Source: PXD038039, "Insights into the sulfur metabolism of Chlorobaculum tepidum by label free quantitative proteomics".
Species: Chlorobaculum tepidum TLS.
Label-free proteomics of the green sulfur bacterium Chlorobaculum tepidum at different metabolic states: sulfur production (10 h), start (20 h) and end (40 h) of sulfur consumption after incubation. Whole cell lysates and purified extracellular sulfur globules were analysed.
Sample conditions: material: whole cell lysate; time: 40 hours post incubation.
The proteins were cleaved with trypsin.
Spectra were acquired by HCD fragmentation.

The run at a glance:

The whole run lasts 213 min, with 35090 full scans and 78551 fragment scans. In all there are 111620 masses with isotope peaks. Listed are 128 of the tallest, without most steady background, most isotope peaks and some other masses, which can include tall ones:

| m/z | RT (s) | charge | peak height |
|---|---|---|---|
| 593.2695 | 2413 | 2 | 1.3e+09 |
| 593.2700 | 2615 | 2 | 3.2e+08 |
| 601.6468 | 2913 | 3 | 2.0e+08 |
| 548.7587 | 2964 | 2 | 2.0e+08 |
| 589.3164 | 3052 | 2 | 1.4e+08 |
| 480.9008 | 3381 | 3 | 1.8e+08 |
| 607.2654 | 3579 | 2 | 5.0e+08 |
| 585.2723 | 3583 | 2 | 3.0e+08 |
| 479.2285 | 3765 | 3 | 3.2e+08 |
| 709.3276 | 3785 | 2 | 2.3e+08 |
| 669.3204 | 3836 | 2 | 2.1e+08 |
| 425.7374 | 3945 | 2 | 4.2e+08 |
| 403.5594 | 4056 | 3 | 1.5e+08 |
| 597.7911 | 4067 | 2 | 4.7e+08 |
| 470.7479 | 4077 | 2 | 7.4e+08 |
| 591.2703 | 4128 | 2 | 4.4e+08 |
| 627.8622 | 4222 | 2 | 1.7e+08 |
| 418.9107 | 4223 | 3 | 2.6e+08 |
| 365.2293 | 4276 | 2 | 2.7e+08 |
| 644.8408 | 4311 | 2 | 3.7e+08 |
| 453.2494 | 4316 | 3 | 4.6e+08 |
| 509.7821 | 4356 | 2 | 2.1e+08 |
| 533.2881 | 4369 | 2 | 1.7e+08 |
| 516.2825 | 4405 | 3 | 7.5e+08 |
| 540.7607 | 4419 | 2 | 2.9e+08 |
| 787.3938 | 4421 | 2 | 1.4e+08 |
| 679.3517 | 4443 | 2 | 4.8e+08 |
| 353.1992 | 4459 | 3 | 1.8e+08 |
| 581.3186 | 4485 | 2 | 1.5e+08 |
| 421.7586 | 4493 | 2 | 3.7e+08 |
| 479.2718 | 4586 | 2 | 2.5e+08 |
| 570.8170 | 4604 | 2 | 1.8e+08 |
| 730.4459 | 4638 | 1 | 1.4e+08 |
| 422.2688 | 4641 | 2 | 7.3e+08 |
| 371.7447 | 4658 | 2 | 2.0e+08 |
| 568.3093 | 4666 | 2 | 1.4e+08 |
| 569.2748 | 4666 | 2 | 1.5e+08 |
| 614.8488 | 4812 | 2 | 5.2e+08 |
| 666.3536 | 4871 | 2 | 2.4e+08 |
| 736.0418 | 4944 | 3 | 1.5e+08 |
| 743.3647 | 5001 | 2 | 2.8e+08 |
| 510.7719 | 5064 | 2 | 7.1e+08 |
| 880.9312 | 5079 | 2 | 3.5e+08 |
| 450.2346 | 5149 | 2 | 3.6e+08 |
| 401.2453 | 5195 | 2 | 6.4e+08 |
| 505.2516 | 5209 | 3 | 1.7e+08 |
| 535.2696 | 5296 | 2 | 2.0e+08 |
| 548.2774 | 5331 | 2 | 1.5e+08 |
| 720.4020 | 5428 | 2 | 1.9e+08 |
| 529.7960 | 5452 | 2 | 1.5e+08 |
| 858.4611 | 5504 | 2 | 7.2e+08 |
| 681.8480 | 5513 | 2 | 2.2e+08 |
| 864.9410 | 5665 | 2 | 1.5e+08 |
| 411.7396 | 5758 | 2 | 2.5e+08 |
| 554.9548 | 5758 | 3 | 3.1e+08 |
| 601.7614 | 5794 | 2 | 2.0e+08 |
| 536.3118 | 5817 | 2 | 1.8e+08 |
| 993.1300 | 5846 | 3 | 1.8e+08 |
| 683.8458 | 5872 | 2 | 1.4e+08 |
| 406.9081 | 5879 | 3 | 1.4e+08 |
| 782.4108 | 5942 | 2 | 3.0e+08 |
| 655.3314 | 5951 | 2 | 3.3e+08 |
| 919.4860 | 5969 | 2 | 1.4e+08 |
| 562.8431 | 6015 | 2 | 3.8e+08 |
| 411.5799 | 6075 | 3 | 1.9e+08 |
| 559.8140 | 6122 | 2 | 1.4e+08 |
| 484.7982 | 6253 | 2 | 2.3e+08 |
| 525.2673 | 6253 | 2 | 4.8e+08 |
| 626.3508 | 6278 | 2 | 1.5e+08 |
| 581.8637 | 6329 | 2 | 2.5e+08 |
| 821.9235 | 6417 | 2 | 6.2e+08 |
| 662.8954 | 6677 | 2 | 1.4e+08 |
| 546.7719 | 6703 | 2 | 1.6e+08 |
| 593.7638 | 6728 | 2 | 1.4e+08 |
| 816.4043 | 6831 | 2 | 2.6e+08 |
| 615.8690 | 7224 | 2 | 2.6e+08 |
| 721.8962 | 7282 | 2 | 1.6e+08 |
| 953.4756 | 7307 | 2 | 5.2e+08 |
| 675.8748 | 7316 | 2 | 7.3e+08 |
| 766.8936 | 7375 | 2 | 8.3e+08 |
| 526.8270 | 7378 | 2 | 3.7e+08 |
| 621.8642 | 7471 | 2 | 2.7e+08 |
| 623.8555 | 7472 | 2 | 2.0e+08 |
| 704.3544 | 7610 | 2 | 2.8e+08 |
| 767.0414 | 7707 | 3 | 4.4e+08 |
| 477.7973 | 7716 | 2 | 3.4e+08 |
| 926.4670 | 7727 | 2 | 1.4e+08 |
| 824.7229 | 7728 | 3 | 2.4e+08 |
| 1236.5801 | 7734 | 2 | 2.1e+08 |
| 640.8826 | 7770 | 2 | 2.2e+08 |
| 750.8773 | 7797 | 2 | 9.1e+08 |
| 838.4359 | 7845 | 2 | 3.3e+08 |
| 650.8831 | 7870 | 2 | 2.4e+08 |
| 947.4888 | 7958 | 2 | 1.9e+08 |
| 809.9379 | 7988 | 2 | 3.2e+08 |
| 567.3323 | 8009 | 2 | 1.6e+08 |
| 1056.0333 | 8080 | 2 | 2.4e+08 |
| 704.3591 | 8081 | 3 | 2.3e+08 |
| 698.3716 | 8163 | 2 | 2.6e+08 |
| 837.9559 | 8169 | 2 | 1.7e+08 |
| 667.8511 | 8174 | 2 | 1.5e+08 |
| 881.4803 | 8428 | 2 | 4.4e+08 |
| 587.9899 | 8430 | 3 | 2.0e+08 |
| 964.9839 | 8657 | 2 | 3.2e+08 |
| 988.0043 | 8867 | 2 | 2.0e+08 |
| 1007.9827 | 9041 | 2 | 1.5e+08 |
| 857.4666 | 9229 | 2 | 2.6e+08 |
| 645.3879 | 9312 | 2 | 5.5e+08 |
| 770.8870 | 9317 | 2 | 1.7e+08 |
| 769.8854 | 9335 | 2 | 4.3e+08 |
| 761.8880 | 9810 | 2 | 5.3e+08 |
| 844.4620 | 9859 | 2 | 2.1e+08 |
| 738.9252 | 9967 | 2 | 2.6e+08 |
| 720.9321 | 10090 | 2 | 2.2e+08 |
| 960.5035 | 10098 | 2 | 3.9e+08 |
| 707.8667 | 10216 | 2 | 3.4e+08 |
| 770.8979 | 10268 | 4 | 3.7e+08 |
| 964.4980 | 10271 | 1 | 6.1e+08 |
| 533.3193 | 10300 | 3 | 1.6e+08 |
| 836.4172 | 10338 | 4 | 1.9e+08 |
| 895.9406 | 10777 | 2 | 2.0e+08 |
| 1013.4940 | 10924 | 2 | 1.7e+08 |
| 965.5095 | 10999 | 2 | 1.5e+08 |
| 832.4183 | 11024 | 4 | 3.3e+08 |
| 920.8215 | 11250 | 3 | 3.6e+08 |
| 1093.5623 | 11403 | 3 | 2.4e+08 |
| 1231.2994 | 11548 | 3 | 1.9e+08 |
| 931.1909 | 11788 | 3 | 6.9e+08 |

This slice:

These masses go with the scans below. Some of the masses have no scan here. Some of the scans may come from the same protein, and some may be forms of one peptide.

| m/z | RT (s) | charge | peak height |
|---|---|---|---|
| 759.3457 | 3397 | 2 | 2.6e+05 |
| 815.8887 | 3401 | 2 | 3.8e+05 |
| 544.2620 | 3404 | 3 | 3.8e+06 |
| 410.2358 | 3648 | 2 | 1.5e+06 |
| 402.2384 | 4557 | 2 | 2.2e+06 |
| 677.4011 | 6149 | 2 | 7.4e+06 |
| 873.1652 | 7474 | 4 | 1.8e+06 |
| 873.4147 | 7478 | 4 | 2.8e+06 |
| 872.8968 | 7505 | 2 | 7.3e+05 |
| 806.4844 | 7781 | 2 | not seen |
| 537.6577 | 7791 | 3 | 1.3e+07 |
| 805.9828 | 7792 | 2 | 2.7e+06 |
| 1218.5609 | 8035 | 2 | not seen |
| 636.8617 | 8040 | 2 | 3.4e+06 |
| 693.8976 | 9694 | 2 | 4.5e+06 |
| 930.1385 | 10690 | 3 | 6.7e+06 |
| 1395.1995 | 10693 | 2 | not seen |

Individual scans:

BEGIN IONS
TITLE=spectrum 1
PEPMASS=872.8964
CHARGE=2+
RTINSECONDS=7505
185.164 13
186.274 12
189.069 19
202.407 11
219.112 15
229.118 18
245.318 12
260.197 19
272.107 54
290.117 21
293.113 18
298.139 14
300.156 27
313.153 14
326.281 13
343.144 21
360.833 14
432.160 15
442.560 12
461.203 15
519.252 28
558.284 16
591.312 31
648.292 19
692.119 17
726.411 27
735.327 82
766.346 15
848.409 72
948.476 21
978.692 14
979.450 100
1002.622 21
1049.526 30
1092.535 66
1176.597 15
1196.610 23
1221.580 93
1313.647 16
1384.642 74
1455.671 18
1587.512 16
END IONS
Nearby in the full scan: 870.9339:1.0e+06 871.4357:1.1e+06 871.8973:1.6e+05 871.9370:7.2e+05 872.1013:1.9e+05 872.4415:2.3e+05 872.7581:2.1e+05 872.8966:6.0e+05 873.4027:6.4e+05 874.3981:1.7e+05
Fragment ions:
* 519.252 = y4
* 648.292 = y5
* 735.327 = y6
* 848.409 = y7
* 979.450 = y8
* 1092.535 = y9
* 1221.580 = y10
* 1384.642 = y11
* 1455.671 = y12
* 189.069 = b2
* 290.117 = b3
* 766.346 = b7
* 272.107 = b3-H2O
* 343.144 = b4-H2O
* 293.113 = int(YE)
* 461.203 = int(MLSE)
Sequences that fit:
#1 GMTAYELMLSESQER | 99%

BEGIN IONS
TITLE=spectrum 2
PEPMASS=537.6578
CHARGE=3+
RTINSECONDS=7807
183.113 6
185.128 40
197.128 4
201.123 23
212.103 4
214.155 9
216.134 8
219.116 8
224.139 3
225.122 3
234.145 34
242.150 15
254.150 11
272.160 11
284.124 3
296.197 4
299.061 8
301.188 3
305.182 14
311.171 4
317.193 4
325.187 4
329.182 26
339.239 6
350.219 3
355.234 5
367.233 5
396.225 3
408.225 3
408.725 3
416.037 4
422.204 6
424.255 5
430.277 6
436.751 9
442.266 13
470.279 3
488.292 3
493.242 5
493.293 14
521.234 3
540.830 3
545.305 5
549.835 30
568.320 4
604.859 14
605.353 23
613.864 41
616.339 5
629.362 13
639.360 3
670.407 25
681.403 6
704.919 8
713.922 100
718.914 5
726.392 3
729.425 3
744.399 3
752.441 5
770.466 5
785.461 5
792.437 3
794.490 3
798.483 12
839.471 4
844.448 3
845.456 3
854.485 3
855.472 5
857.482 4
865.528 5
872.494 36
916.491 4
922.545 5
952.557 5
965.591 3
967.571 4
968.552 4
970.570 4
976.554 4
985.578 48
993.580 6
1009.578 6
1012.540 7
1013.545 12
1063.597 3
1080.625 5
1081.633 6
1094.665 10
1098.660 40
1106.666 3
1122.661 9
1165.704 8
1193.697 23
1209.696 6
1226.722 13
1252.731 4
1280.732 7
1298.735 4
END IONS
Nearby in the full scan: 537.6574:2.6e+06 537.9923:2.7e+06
Fragment ions:
* 234.145 = y2
* 305.182 = y3
* 629.362 = y6
* 785.461 = y7
* 872.494 = y8
* 436.751 = y8 2+
* 985.578 = y9
* 493.293 = y9 2+
* 1098.660 = y10
* 549.835 = y10 2+
* 1226.722 = y11
* 613.864 = y11 2+
* 670.407 = y12 2+
* 713.922 = y13 2+
* 770.466 = y14 2+
* 185.128 = b2
* 272.160 = b3
* 1193.697 = b11
* 216.134 = y2-H2O
* 201.123 = y4-NH3 2+
* 854.485 = y8-H2O
* 855.472 = y8-NH3
* 967.571 = y9-H2O
* 968.552 = y9-NH3
* 1081.633 = y10-NH3
* 540.830 = y10-H2O 2+
* 1209.696 = y11-NH3
* 604.859 = y11-H2O 2+
* 605.353 = y11-NH3 2+
* 704.919 = y13-H2O 2+
* 254.150 = b3-H2O
* 367.233 = b4-H2O
* 1165.704 = a11
* 212.103 = int(PN)
* 214.155 = int(LQ-CO)
* 242.150 = int(LQ)
* 311.171 = int(SLQ-H2O)
* 325.187 = int(PNI)
* 329.182 = int(SLQ)
* 355.234 = int(LQL)
* 396.225 = int(PNIA)
* 442.266 = int(LSLQ)
Sequences that fit:
#1 ALSLQLLSRPNIASK | 99%
Apparently also in the isolation window: M[Oxidation]VLVHPADIADIAAR [z=3] - y3 317.193, y4 430.277, y5 545.305, y6 616.339, y7 729.425, y8 844.448, y10 1012.540

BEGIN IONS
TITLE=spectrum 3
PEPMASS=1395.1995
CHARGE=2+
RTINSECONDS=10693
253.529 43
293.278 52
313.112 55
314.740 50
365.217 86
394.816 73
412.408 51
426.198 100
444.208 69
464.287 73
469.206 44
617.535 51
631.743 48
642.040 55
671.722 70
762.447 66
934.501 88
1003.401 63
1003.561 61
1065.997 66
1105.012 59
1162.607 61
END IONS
Fragment ions:
* 365.217 = y3
* 464.287 = y4
* 762.447 = y7
* 934.501 = y9
* 1162.607 = y11
* 444.208 = b5
* 313.112 = b4-H2O
* 426.198 = b5-H2O
Sequences that fit:
#1 DGASLLTQAGEEN[Deamidated]AGLVDIGDNLAVAFK | 30%
#2 DGASLLTQAGEENAGLVDIGDNLAVAFK isolated at M+1 | 25%
#3 DGASLLTQ[Deamidated]AGEENAGLVDIGDNLAVAFK | 5%
Deamidation and a 13C precursor both add about 1 Da.

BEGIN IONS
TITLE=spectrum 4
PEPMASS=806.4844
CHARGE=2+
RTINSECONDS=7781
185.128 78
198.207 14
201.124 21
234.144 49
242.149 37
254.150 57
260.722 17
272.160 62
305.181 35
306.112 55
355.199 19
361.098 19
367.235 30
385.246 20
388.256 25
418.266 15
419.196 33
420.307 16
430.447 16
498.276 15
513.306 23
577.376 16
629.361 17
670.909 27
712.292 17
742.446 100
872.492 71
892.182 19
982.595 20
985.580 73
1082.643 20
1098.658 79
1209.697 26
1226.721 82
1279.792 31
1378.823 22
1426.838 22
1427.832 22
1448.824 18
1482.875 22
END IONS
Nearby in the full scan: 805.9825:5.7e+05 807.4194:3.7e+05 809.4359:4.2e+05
Fragment ions:
* 234.144 = y2
* 305.181 = y3
* 418.266 = y4
* 629.361 = y6
* 872.492 = y8
* 985.580 = y9
* 1098.658 = y10
* 1226.721 = y11
* 1426.838 = y13
* 185.128 = b2
* 272.160 = b3
* 385.246 = b4
* 513.306 = b5
* 982.595 = b9
* 1209.697 = y11-NH3
* 254.150 = b3-H2O
* 367.235 = b4-H2O
* 201.124 = int(LS)
* 242.149 = int(LQ)
* 1427.832 = y13 isotope
Sequences that fit:
#1 ALSLQLLSRPNIASK isolated at M+1 | 99%

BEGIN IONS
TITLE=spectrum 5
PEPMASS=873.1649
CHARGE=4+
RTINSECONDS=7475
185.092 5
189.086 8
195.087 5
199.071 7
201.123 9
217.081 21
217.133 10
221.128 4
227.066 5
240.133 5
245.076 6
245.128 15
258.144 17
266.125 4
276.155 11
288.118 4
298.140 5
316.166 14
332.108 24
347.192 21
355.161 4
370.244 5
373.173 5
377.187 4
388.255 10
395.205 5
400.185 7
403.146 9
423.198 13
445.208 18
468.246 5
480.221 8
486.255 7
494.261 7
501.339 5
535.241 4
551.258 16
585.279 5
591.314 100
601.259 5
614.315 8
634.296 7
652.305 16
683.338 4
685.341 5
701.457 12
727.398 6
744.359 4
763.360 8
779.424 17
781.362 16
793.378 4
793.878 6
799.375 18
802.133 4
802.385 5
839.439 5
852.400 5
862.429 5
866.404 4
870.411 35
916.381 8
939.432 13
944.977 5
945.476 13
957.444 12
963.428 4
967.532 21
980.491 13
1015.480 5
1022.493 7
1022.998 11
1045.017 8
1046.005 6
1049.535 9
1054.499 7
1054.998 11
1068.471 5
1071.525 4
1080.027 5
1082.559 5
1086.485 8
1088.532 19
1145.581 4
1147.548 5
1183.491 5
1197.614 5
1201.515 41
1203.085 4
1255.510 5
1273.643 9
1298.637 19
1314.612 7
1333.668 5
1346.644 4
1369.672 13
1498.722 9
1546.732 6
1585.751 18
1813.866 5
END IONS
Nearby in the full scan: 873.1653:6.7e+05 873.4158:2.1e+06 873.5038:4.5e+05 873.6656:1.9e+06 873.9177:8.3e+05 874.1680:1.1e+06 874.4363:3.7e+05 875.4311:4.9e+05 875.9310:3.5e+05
Fragment ions:
* 276.155 = y2
* 347.192 = y3
* 494.261 = y4
* 591.314 = y5
* 763.360 = y7
* 862.429 = y8
* 1273.643 = y12
* 779.424 = y14 2+
* 944.977 = y17 2+
* 980.491 = y18 2+
* 1045.017 = y19 2+
* 1088.532 = y20 2+
* 423.198 = b4
* 480.221 = b5
* 551.258 = b6
* 652.305 = b7
* 799.375 = b8
* 870.411 = b9
* 957.444 = b10
* 1086.485 = b11
* 1201.515 = b12
* 601.259 = b12 2+
* 1080.027 = y20-NH3 2+
* 634.296 = b7-H2O
* 781.362 = b8-H2O
* 852.400 = b9-H2O
* 939.432 = b10-H2O
* 1068.471 = b11-H2O
* 1183.491 = b12-H2O
* 258.144 = a3
* 395.205 = a4
* 185.092 = int(PS)
* 189.086 = int(SE-CO)
* 195.087 = int(HG)
* 199.071 = int(SE-H2O)
* 201.123 = int(LS)
* 217.081 = int(SE)
* 217.133 = int(PF-CO)
* 227.066 = int(ED-H2O)
* 245.076 = int(ED)
* 245.128 = int(PF)
* 266.125 = int(HGA)
* 288.118 = int(ASE)
* 316.166 = int(PFA)
* 332.108 = int(SED)
* 355.161 = int(EDK-H2O)
* 373.173 = int(EDK)
* 400.185 = int(QVGD)
* 403.146 = int(ASED)
* 445.208 = int(PFAE)
Sequences that fit:
#1 DGIHGATFASEDLSEASEDKRPSVQVGDPFAEK | 99%

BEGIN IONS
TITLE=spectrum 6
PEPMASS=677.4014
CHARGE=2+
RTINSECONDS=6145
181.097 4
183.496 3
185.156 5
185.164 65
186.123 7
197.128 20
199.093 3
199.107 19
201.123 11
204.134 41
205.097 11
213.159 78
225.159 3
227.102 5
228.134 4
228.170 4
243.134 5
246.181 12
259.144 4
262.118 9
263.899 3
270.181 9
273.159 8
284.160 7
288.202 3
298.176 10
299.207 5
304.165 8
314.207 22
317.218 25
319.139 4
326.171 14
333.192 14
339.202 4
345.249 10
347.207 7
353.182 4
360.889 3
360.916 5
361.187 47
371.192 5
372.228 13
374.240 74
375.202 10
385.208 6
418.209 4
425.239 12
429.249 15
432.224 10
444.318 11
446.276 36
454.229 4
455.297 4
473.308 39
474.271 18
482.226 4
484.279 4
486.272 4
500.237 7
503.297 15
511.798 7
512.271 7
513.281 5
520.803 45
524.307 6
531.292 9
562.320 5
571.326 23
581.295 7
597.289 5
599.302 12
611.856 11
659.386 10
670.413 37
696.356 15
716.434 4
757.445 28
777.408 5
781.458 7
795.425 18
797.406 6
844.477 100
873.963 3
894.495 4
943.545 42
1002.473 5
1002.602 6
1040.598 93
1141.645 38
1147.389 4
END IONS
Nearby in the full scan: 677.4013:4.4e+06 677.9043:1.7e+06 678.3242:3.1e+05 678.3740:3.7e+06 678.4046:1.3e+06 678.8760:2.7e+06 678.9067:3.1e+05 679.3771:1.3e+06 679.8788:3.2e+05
Fragment ions:
* 246.181 = y2
* 345.249 = y3
* 444.318 = y4
* 670.413 = y6
* 757.445 = y7
* 844.477 = y8
* 943.545 = y9
* 1040.598 = y10
* 520.803 = y10 2+
* 1141.645 = y11
* 571.326 = y11 2+
* 213.159 = b2
* 314.207 = b3
* 228.170 = y2-H2O
* 511.798 = y10-H2O 2+
* 562.320 = y11-H2O 2+
* 611.856 = y12-H2O 2+
* 185.164 = a2
* 181.097 = int(TP-H2O)
* 197.128 = int(PV)
* 199.107 = int(TP)
* 201.123 = int(VT)
* 227.102 = int(PE)
* 284.160 = int(PVS)
* 298.176 = int(VTP)
* 326.171 = int(PEV)
* 371.192 = int(PVSS)
* 385.208 = int(TPVS)
* 425.239 = int(PEVV)
* 524.307 = int(PEVVV)
* 597.289 = int(PVSSPE)
Sequences that fit:
#1 IVTPVSSPEVVVK | 99%

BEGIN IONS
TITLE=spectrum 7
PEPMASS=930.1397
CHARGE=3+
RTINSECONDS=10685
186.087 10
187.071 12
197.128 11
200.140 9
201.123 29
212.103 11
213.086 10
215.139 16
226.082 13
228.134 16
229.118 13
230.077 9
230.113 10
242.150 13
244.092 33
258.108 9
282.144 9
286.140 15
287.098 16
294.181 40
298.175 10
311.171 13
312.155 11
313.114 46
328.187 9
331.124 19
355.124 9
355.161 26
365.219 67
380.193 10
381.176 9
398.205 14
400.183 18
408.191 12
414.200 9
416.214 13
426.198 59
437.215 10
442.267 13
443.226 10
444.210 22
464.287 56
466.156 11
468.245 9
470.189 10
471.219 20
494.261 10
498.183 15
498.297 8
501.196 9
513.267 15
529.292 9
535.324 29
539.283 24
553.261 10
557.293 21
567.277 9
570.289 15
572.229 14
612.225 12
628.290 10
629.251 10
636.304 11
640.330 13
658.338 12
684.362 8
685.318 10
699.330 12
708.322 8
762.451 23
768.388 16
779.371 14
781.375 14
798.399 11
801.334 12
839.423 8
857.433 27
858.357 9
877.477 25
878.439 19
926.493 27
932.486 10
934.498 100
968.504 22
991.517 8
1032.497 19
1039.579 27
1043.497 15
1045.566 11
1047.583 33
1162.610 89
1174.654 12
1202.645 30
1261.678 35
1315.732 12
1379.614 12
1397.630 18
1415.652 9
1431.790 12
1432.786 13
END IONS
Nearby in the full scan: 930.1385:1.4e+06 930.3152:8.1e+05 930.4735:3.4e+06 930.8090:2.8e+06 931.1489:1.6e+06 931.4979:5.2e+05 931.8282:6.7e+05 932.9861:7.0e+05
Fragment ions:
* 294.181 = y2
* 365.219 = y3
* 464.287 = y4
* 535.324 = y5
* 762.451 = y7
* 877.477 = y8
* 934.498 = y9
* 1047.583 = y10
* 1162.610 = y11
* 1261.678 = y12
* 1431.790 = y14
* 244.092 = b3
* 331.124 = b4
* 444.210 = b5
* 557.293 = b6
* 658.338 = b7
* 857.433 = b9
* 1043.497 = b11
* 226.082 = b3-H2O
* 313.114 = b4-H2O
* 426.198 = b5-H2O
* 539.283 = b6-H2O
* 640.330 = b7-H2O
* 768.388 = b8-H2O
* 839.423 = b9-H2O
* 416.214 = a5
* 186.087 = int(NA)
* 187.071 = int(GE)
* 197.128 = int(LT-H2O)
* 200.140 = int(NL-CO)
* 201.123 = int(SL)
* 212.103 = int(TQ-H2O)
* 215.139 = int(LT)
* 228.134 = int(NL)
* 229.118 = int(DI)
* 230.077 = int(DN)
* 230.113 = int(TQ)
* 242.150 = int(AGL)
* 258.108 = int(AGE)
* 286.140 = int(DIG)
* 287.098 = int(GDN)
* 328.187 = int(LVD)
* 400.183 = int(IGDN)
* 414.200 = int(DNLA)
* 1432.786 = y14 isotope
Sequences that fit:
#1 DGASLLTQAGEENAGLVDIGDNLAVAFK | 99%

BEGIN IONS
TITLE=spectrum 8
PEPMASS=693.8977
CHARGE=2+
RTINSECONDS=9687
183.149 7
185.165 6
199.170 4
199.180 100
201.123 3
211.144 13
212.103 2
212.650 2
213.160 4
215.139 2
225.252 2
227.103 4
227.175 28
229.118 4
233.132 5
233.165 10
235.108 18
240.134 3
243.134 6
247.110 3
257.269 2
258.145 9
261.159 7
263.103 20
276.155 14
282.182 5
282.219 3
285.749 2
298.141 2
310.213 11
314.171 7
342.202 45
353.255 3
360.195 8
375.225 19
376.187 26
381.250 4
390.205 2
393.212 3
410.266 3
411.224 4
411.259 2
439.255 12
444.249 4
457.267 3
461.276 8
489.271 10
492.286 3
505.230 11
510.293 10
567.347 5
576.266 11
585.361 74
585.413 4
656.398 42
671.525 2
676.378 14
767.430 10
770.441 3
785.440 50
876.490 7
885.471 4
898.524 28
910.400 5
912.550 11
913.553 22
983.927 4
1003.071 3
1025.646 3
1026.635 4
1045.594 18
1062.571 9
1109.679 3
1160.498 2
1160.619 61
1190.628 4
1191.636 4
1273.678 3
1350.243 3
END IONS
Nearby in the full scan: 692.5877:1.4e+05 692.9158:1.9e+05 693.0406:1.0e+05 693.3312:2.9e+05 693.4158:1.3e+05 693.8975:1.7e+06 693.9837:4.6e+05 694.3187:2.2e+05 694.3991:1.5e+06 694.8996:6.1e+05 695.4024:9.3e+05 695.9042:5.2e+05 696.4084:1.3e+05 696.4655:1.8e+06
Fragment ions:
* 276.155 = y2
* 375.225 = y3
* 585.361 = y5
* 656.398 = y6
* 785.440 = y7
* 898.524 = y8
* 1045.594 = y9
* 1160.619 = y10
* 227.175 = b2
* 342.202 = b3
* 489.271 = b4
* 258.145 = y2-H2O
* 567.347 = y5-H2O
* 767.430 = y7-H2O
* 199.180 = a2
* 461.276 = a4
* 183.149 = int(PL-CO)
* 185.165 = int(LV-CO)
* 201.123 = int(ID-CO)
* 211.144 = int(PL)
* 213.160 = int(LV)
* 215.139 = int(LE-CO)
* 229.118 = int(ID)
* 233.165 = int(FL-CO)
* 235.108 = int(DF-CO)
* 243.134 = int(LE)
* 261.159 = int(FL)
* 263.103 = int(DF)
* 282.182 = int(APL)
* 298.141 = int(EAP)
* 310.213 = int(PLV)
* 314.171 = int(LEA)
* 376.187 = int(IDF)
* 381.250 = int(APLV)
* 390.205 = int(FLE)
* 411.224 = int(LEAP)
* 439.255 = int(PLVE)
* 505.230 = int(DFLE)
Sequences that fit:
#1 LIDFLEAPLVEK | 99%

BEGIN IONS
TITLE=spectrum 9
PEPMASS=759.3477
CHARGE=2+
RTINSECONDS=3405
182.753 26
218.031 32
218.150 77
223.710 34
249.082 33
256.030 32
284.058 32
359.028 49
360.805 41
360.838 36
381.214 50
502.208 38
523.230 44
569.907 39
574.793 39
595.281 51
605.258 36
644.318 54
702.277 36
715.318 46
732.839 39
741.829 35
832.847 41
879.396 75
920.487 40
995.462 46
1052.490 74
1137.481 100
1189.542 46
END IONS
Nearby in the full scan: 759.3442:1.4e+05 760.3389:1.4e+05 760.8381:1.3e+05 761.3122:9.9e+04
Fragment ions:
* 218.150 = y2
* 381.214 = y3
* 995.462 = y8
* 1052.490 = y9
* 1189.542 = y10
* 595.281 = y10 2+
* 523.230 = b5
* 879.396 = b8
* 1137.481 = b10
* 715.318 = y12-NH3 2+
Sequences that fit:
#1 AQEHGLNEEEYAK | 99%

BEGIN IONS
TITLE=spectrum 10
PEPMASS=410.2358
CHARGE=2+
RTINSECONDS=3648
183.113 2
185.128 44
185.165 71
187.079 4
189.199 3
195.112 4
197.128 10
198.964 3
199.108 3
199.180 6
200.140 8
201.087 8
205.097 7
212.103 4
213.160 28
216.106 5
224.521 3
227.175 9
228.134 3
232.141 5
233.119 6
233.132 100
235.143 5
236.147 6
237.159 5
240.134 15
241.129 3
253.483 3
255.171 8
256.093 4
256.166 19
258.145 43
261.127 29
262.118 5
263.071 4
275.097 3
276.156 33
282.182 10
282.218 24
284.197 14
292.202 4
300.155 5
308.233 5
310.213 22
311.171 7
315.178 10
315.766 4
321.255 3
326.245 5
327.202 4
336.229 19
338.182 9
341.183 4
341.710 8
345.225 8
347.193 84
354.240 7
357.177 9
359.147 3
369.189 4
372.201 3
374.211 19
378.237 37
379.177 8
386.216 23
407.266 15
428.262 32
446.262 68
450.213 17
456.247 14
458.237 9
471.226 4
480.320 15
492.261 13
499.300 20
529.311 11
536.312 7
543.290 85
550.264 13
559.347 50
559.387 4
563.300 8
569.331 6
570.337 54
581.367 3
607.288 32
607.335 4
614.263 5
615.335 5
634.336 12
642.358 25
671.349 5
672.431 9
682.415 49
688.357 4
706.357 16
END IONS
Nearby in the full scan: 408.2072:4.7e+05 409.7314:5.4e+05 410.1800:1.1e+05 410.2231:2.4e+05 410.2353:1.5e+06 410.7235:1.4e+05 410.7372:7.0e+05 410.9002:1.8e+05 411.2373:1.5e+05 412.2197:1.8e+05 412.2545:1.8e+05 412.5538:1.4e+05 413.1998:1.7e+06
Fragment ions:
* 276.156 = y2
* 347.193 = y3
* 446.262 = y4
* 559.347 = y5
* 672.431 = y6
* 261.127 = b2
* 374.211 = b3
* 258.145 = y2-H2O
* 197.128 = b2-CH4SO
* 310.213 = b3-CH4SO
* 480.320 = b5-CH4SO
* 233.132 = a2
* 378.237 = precursor-CH4SO 2+
* 284.197 = int(IVA)
* 300.155 = int(VAE)
* 326.245 = int(LIV)
Sequences that fit:
#1 M[Oxidation]LIVAEK | 99%

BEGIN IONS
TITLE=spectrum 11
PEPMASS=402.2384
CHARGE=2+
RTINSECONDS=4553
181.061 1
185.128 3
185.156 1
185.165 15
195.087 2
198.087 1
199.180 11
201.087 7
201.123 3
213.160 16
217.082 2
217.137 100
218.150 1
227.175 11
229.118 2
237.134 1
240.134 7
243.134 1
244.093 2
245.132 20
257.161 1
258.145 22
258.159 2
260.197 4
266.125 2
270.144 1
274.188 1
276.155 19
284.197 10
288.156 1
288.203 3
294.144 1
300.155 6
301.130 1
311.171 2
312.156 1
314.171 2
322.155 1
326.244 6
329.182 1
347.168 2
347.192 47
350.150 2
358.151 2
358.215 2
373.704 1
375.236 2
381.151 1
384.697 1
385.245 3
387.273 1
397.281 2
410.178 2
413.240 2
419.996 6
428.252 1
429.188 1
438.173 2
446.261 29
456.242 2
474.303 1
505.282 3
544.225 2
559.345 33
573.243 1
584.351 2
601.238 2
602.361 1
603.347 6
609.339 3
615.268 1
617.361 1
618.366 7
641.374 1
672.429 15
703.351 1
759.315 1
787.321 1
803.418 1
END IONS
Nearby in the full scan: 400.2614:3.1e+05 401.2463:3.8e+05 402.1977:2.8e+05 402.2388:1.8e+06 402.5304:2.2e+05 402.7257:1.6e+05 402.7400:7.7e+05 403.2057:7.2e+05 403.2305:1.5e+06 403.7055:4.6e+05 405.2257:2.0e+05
Relative to scan 10, this peptide measures about 15.99 Da lighter. The peaks in common include that scan's y2, y3, y4, y5 and y6. Shifted by that mass: that scan's b2 to 245.132, b3 to 358.215.
Fragment ions:
* 276.155 = y2
* 347.192 = y3
* 446.261 = y4
* 559.345 = y5
* 672.429 = y6
* 245.132 = b2
* 358.215 = b3
* 258.145 = y2-H2O
* 329.182 = y3-H2O
* 428.252 = y4-H2O
* 217.137 = a2
* 185.165 = int(IV-CO)
* 199.180 = int(LI-CO)
* 201.087 = int(AE)
* 213.160 = int(IV)
* 227.175 = int(LI)
* 284.197 = int(IVA)
* 300.155 = int(VAE)
* 326.244 = int(LIV)
* 397.281 = int(LIVA)
* 413.240 = int(IVAE)
Sequences that fit:
#1 MLIVAEK | 99%

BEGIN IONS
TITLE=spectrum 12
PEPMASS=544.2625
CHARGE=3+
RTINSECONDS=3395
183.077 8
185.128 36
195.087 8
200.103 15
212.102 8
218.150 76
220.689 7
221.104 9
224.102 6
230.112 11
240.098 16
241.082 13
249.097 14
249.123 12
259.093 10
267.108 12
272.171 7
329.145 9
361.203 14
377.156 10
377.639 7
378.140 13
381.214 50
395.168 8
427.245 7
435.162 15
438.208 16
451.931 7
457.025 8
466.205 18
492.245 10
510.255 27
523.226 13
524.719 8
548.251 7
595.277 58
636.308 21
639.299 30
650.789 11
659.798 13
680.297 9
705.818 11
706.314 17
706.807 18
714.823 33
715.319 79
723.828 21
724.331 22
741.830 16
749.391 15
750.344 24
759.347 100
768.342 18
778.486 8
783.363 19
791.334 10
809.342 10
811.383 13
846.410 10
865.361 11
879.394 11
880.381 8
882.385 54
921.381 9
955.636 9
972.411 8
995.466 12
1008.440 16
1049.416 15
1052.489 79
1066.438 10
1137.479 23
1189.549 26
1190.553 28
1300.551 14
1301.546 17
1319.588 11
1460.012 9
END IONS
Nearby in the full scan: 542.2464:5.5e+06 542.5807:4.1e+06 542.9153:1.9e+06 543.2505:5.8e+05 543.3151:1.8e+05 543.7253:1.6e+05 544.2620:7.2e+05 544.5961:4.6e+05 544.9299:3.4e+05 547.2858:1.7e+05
Compared with scan 9, this peptide measures about 113.08 Da heavier. Shared peaks include that scan's y2, y3, y8, y9, y10 and y10 2+. Moved by the same mass: scan 9's b5 to 636.308 (b6 here).
Fragment ions:
* 218.150 = y2
* 381.214 = y3
* 510.255 = y4
* 639.299 = y5
* 768.342 = y6
* 882.385 = y7
* 995.466 = y8
* 1052.489 = y9
* 1189.549 = y10
* 595.277 = y10 2+
* 659.798 = y11 2+
* 723.828 = y12 2+
* 759.347 = y13 2+
* 185.128 = b2
* 636.308 = b6
* 749.391 = b7
* 492.245 = y4-H2O
* 865.361 = y7-NH3
* 650.789 = y11-H2O 2+
* 714.823 = y12-H2O 2+
* 715.319 = y12-NH3 2+
* 846.410 = b8-NH3
* 195.087 = int(HG)
* 200.103 = int(AQ)
* 241.082 = int(EE-H2O)
* 249.097 = int(EH-H2O)
* 259.093 = int(EE)
* 267.108 = int(EH)
* 329.145 = int(AQE)
* 377.156 = int(QEH-H2O)
* 395.168 = int(QEH)
* 466.205 = int(AQEH)
* 724.331 = y12 2+ isotope
* 1190.553 = y10 isotope
Sequences that fit:
#1 LAQEHGLNEEEYAK | 99%

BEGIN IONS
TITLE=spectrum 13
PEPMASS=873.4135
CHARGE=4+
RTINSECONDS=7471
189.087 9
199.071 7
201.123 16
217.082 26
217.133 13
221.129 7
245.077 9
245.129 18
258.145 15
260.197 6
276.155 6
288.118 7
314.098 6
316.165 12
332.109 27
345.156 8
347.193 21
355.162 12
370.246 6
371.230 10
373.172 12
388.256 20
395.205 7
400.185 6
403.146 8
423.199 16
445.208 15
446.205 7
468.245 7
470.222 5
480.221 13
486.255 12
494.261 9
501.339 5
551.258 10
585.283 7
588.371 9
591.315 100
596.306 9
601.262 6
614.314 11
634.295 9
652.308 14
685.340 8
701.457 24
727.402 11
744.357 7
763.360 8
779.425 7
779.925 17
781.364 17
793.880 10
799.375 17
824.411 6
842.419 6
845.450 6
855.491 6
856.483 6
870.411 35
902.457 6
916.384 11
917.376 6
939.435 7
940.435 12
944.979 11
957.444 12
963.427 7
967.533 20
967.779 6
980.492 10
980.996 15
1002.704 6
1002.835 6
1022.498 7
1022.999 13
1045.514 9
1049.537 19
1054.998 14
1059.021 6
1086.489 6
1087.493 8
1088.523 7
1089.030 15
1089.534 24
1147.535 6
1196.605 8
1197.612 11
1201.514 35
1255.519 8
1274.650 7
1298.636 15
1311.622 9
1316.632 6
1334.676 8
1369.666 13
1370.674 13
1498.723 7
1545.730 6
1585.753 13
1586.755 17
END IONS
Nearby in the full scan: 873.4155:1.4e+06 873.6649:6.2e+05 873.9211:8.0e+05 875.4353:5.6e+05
Fragment ions:
* 276.155 = y2
* 347.193 = y3
* 494.261 = y4
* 591.315 = y5
* 763.360 = y7
* 779.425 = y14 2+
* 944.979 = y17 2+
* 980.492 = y18 2+
* 1088.523 = y20 2+
* 423.199 = b4
* 480.221 = b5
* 551.258 = b6
* 652.308 = b7
* 799.375 = b8
* 870.411 = b9
* 957.444 = b10
* 1086.489 = b11
* 1201.514 = b12
* 601.262 = b12 2+
* 634.295 = b7-H2O
* 781.364 = b8-H2O
* 939.435 = b10-H2O
* 470.222 = b10-H2O 2+
* 258.145 = a3
* 395.205 = a4
* 842.419 = a9
* 288.118 = int(ASE)
* 314.098 = int(SED-H2O)
* 316.165 = int(PFA)
* 332.109 = int(SED)
* 355.162 = int(EDK-H2O)
* 373.172 = int(EDK)
* 400.185 = int(QVGD)
* 403.146 = int(ASED)
* 445.208 = int(PFAE)
* 779.925 = y14 2+ isotope
* 940.435 = b10-H2O isotope
* 980.996 = y18 2+ isotope
* 1087.493 = b11 isotope
* 1089.030 = y20 2+ isotope
* 1089.534 = y20 2+ 2nd isotope
Sequences that fit:
#1 DGIHGATFASEDLSEASEDKRPSVQVGDPFAEK isolated at M+1 | 80%

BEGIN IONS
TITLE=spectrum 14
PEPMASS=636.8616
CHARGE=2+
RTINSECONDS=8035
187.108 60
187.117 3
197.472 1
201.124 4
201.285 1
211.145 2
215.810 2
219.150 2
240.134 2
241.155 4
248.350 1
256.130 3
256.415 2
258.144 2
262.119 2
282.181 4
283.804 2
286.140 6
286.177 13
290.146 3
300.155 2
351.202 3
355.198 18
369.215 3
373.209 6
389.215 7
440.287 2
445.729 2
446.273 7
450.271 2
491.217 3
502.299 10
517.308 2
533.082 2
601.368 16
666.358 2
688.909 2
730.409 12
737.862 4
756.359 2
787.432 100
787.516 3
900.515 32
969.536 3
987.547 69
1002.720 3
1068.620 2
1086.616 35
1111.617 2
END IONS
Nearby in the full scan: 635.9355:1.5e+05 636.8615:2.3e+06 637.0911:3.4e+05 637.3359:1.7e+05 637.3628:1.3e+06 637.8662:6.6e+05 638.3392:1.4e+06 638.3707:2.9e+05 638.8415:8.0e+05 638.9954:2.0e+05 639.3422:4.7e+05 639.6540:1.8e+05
Fragment ions:
* 290.146 = y2
* 389.215 = y3
* 502.299 = y4
* 601.368 = y5
* 730.409 = y6
* 787.432 = y7
* 900.515 = y8
* 987.547 = y9
* 1086.616 = y10
* 187.108 = b2
* 286.177 = b3
* 373.209 = b4
* 969.536 = y9-H2O
* 355.198 = b4-H2O
* 201.124 = int(SI)
* 240.134 = int(SIG-H2O)
* 258.144 = int(SIG)
* 286.140 = int(GEV)
* 300.155 = int(IGE)
Sequences that fit:
#1 SVVSIGEVLVDR | 99%

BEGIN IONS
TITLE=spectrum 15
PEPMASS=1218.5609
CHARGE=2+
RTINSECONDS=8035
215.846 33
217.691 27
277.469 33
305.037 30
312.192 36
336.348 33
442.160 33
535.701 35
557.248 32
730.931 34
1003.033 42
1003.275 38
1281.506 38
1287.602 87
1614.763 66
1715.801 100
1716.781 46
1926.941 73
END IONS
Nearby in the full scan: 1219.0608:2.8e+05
Fragment ions:
* 1287.602 = y12
* 1614.763 = y16
* 1715.801 = y17
* 312.192 = int(TPI)
Sequences that fit:
#1 M[Oxidation]FDTPITGGNVSFYNETSLGGGR | 60%

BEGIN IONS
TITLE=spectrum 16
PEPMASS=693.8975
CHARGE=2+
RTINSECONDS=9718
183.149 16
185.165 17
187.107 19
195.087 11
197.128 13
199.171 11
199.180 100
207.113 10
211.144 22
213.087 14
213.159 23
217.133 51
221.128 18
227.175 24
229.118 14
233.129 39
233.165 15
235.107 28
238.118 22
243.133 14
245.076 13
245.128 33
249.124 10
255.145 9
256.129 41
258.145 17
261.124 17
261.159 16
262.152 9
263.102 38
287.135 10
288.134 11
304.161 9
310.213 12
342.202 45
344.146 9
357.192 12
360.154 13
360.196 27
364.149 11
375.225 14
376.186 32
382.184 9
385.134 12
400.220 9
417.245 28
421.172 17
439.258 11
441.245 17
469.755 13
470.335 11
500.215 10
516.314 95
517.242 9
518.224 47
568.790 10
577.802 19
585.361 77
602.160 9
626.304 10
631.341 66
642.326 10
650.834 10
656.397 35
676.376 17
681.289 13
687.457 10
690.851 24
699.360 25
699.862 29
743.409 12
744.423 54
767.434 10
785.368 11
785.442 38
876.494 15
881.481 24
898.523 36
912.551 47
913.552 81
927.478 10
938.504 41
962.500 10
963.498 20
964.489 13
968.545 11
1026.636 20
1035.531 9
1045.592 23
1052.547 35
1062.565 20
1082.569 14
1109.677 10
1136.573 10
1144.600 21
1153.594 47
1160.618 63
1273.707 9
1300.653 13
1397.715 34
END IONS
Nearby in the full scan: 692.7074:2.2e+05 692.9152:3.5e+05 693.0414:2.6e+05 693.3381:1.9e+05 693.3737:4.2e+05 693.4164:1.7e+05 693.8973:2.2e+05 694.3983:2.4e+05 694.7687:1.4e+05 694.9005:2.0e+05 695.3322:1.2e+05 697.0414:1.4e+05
The same precursor as scan 8. The peaks in common include that scan's b3, y3, y5, y6, y7, y8, y9 and y10.
Fragment ions:
* 375.225 = y3
* 585.361 = y5
* 656.397 = y6
* 785.442 = y7
* 898.523 = y8
* 1045.592 = y9
* 1160.618 = y10
* 1273.707 = y11
* 227.175 = b2
* 342.202 = b3
* 258.145 = y2-H2O
* 767.434 = y7-H2O
* 881.481 = b8-H2O
* 199.180 = a2
* 310.213 = int(PLV)
* 376.186 = int(IDF)
* 439.258 = int(PLVE)
Sequences that fit:
#1 LIDFLEAPLVEK | 99%

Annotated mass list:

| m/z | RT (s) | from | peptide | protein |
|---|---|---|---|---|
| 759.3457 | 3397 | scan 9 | AQEHGLNEEEYAK | purL |
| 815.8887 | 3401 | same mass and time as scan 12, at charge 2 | LAQEHGLNEEEYAK | purL |
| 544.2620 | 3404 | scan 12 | LAQEHGLNEEEYAK | purL |
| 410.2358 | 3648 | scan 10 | M[Oxidation]LIVAEK | purL |
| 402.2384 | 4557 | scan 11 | MLIVAEK | purL |
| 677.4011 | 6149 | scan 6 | IVTPVSSPEVVVK | Oxidoreductase, short-chain dehydrogenase/reductase family (Q8KG22) |
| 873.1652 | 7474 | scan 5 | DGIHGATFASEDLSEASEDKRPSVQVGDPFAEK | purL |
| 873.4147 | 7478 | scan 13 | DGIHGATFASEDLSEASEDKRPSVQVGDPFAEK isolated at M+1 (uncertain) | purL, if the peptide is right |
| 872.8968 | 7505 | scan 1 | GMTAYELMLSESQER | purL |
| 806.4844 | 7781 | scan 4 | ALSLQLLSRPNIASK isolated at M+1 | purL |
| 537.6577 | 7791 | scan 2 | ALSLQLLSRPNIASK | purL |
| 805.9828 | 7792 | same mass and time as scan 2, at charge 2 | ALSLQLLSRPNIASK | purL |
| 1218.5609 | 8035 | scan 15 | M[Oxidation]FDTPITGGNVSFYNETSLGGGR (uncertain) | purL, if the peptide is right |
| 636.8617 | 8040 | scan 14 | SVVSIGEVLVDR | DUF3109 family protein (Q8KD60) |
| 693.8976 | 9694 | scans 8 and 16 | LIDFLEAPLVEK | DUF3109 family protein (Q8KD60) |
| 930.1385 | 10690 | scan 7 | DGASLLTQAGEENAGLVDIGDNLAVAFK | purL |
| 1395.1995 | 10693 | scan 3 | DGASLLTQAGEEN[Deamidated]AGLVDIGDNLAVAFK (only a guess) | purL, if the peptide is right |

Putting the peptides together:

- Scans 1, 2, 4, 5, 7, 9, 10, 11 and 12: 7 peptides of Phosphoribosylformylglycinamidine synthase subunit PurL (purL, Q8KD17). These scans cover residues 11-24, 64-91, 216-248, 307-328 and 409-423 of its 759 residues. Scans 3, 13 and 15 may belong here too.
- Scans 8, 14 and 16: 2 peptides of DUF3109 family protein (CT1194, Q8KD60). These scans cover residues 5-16 and 163-174 of its 190 residues.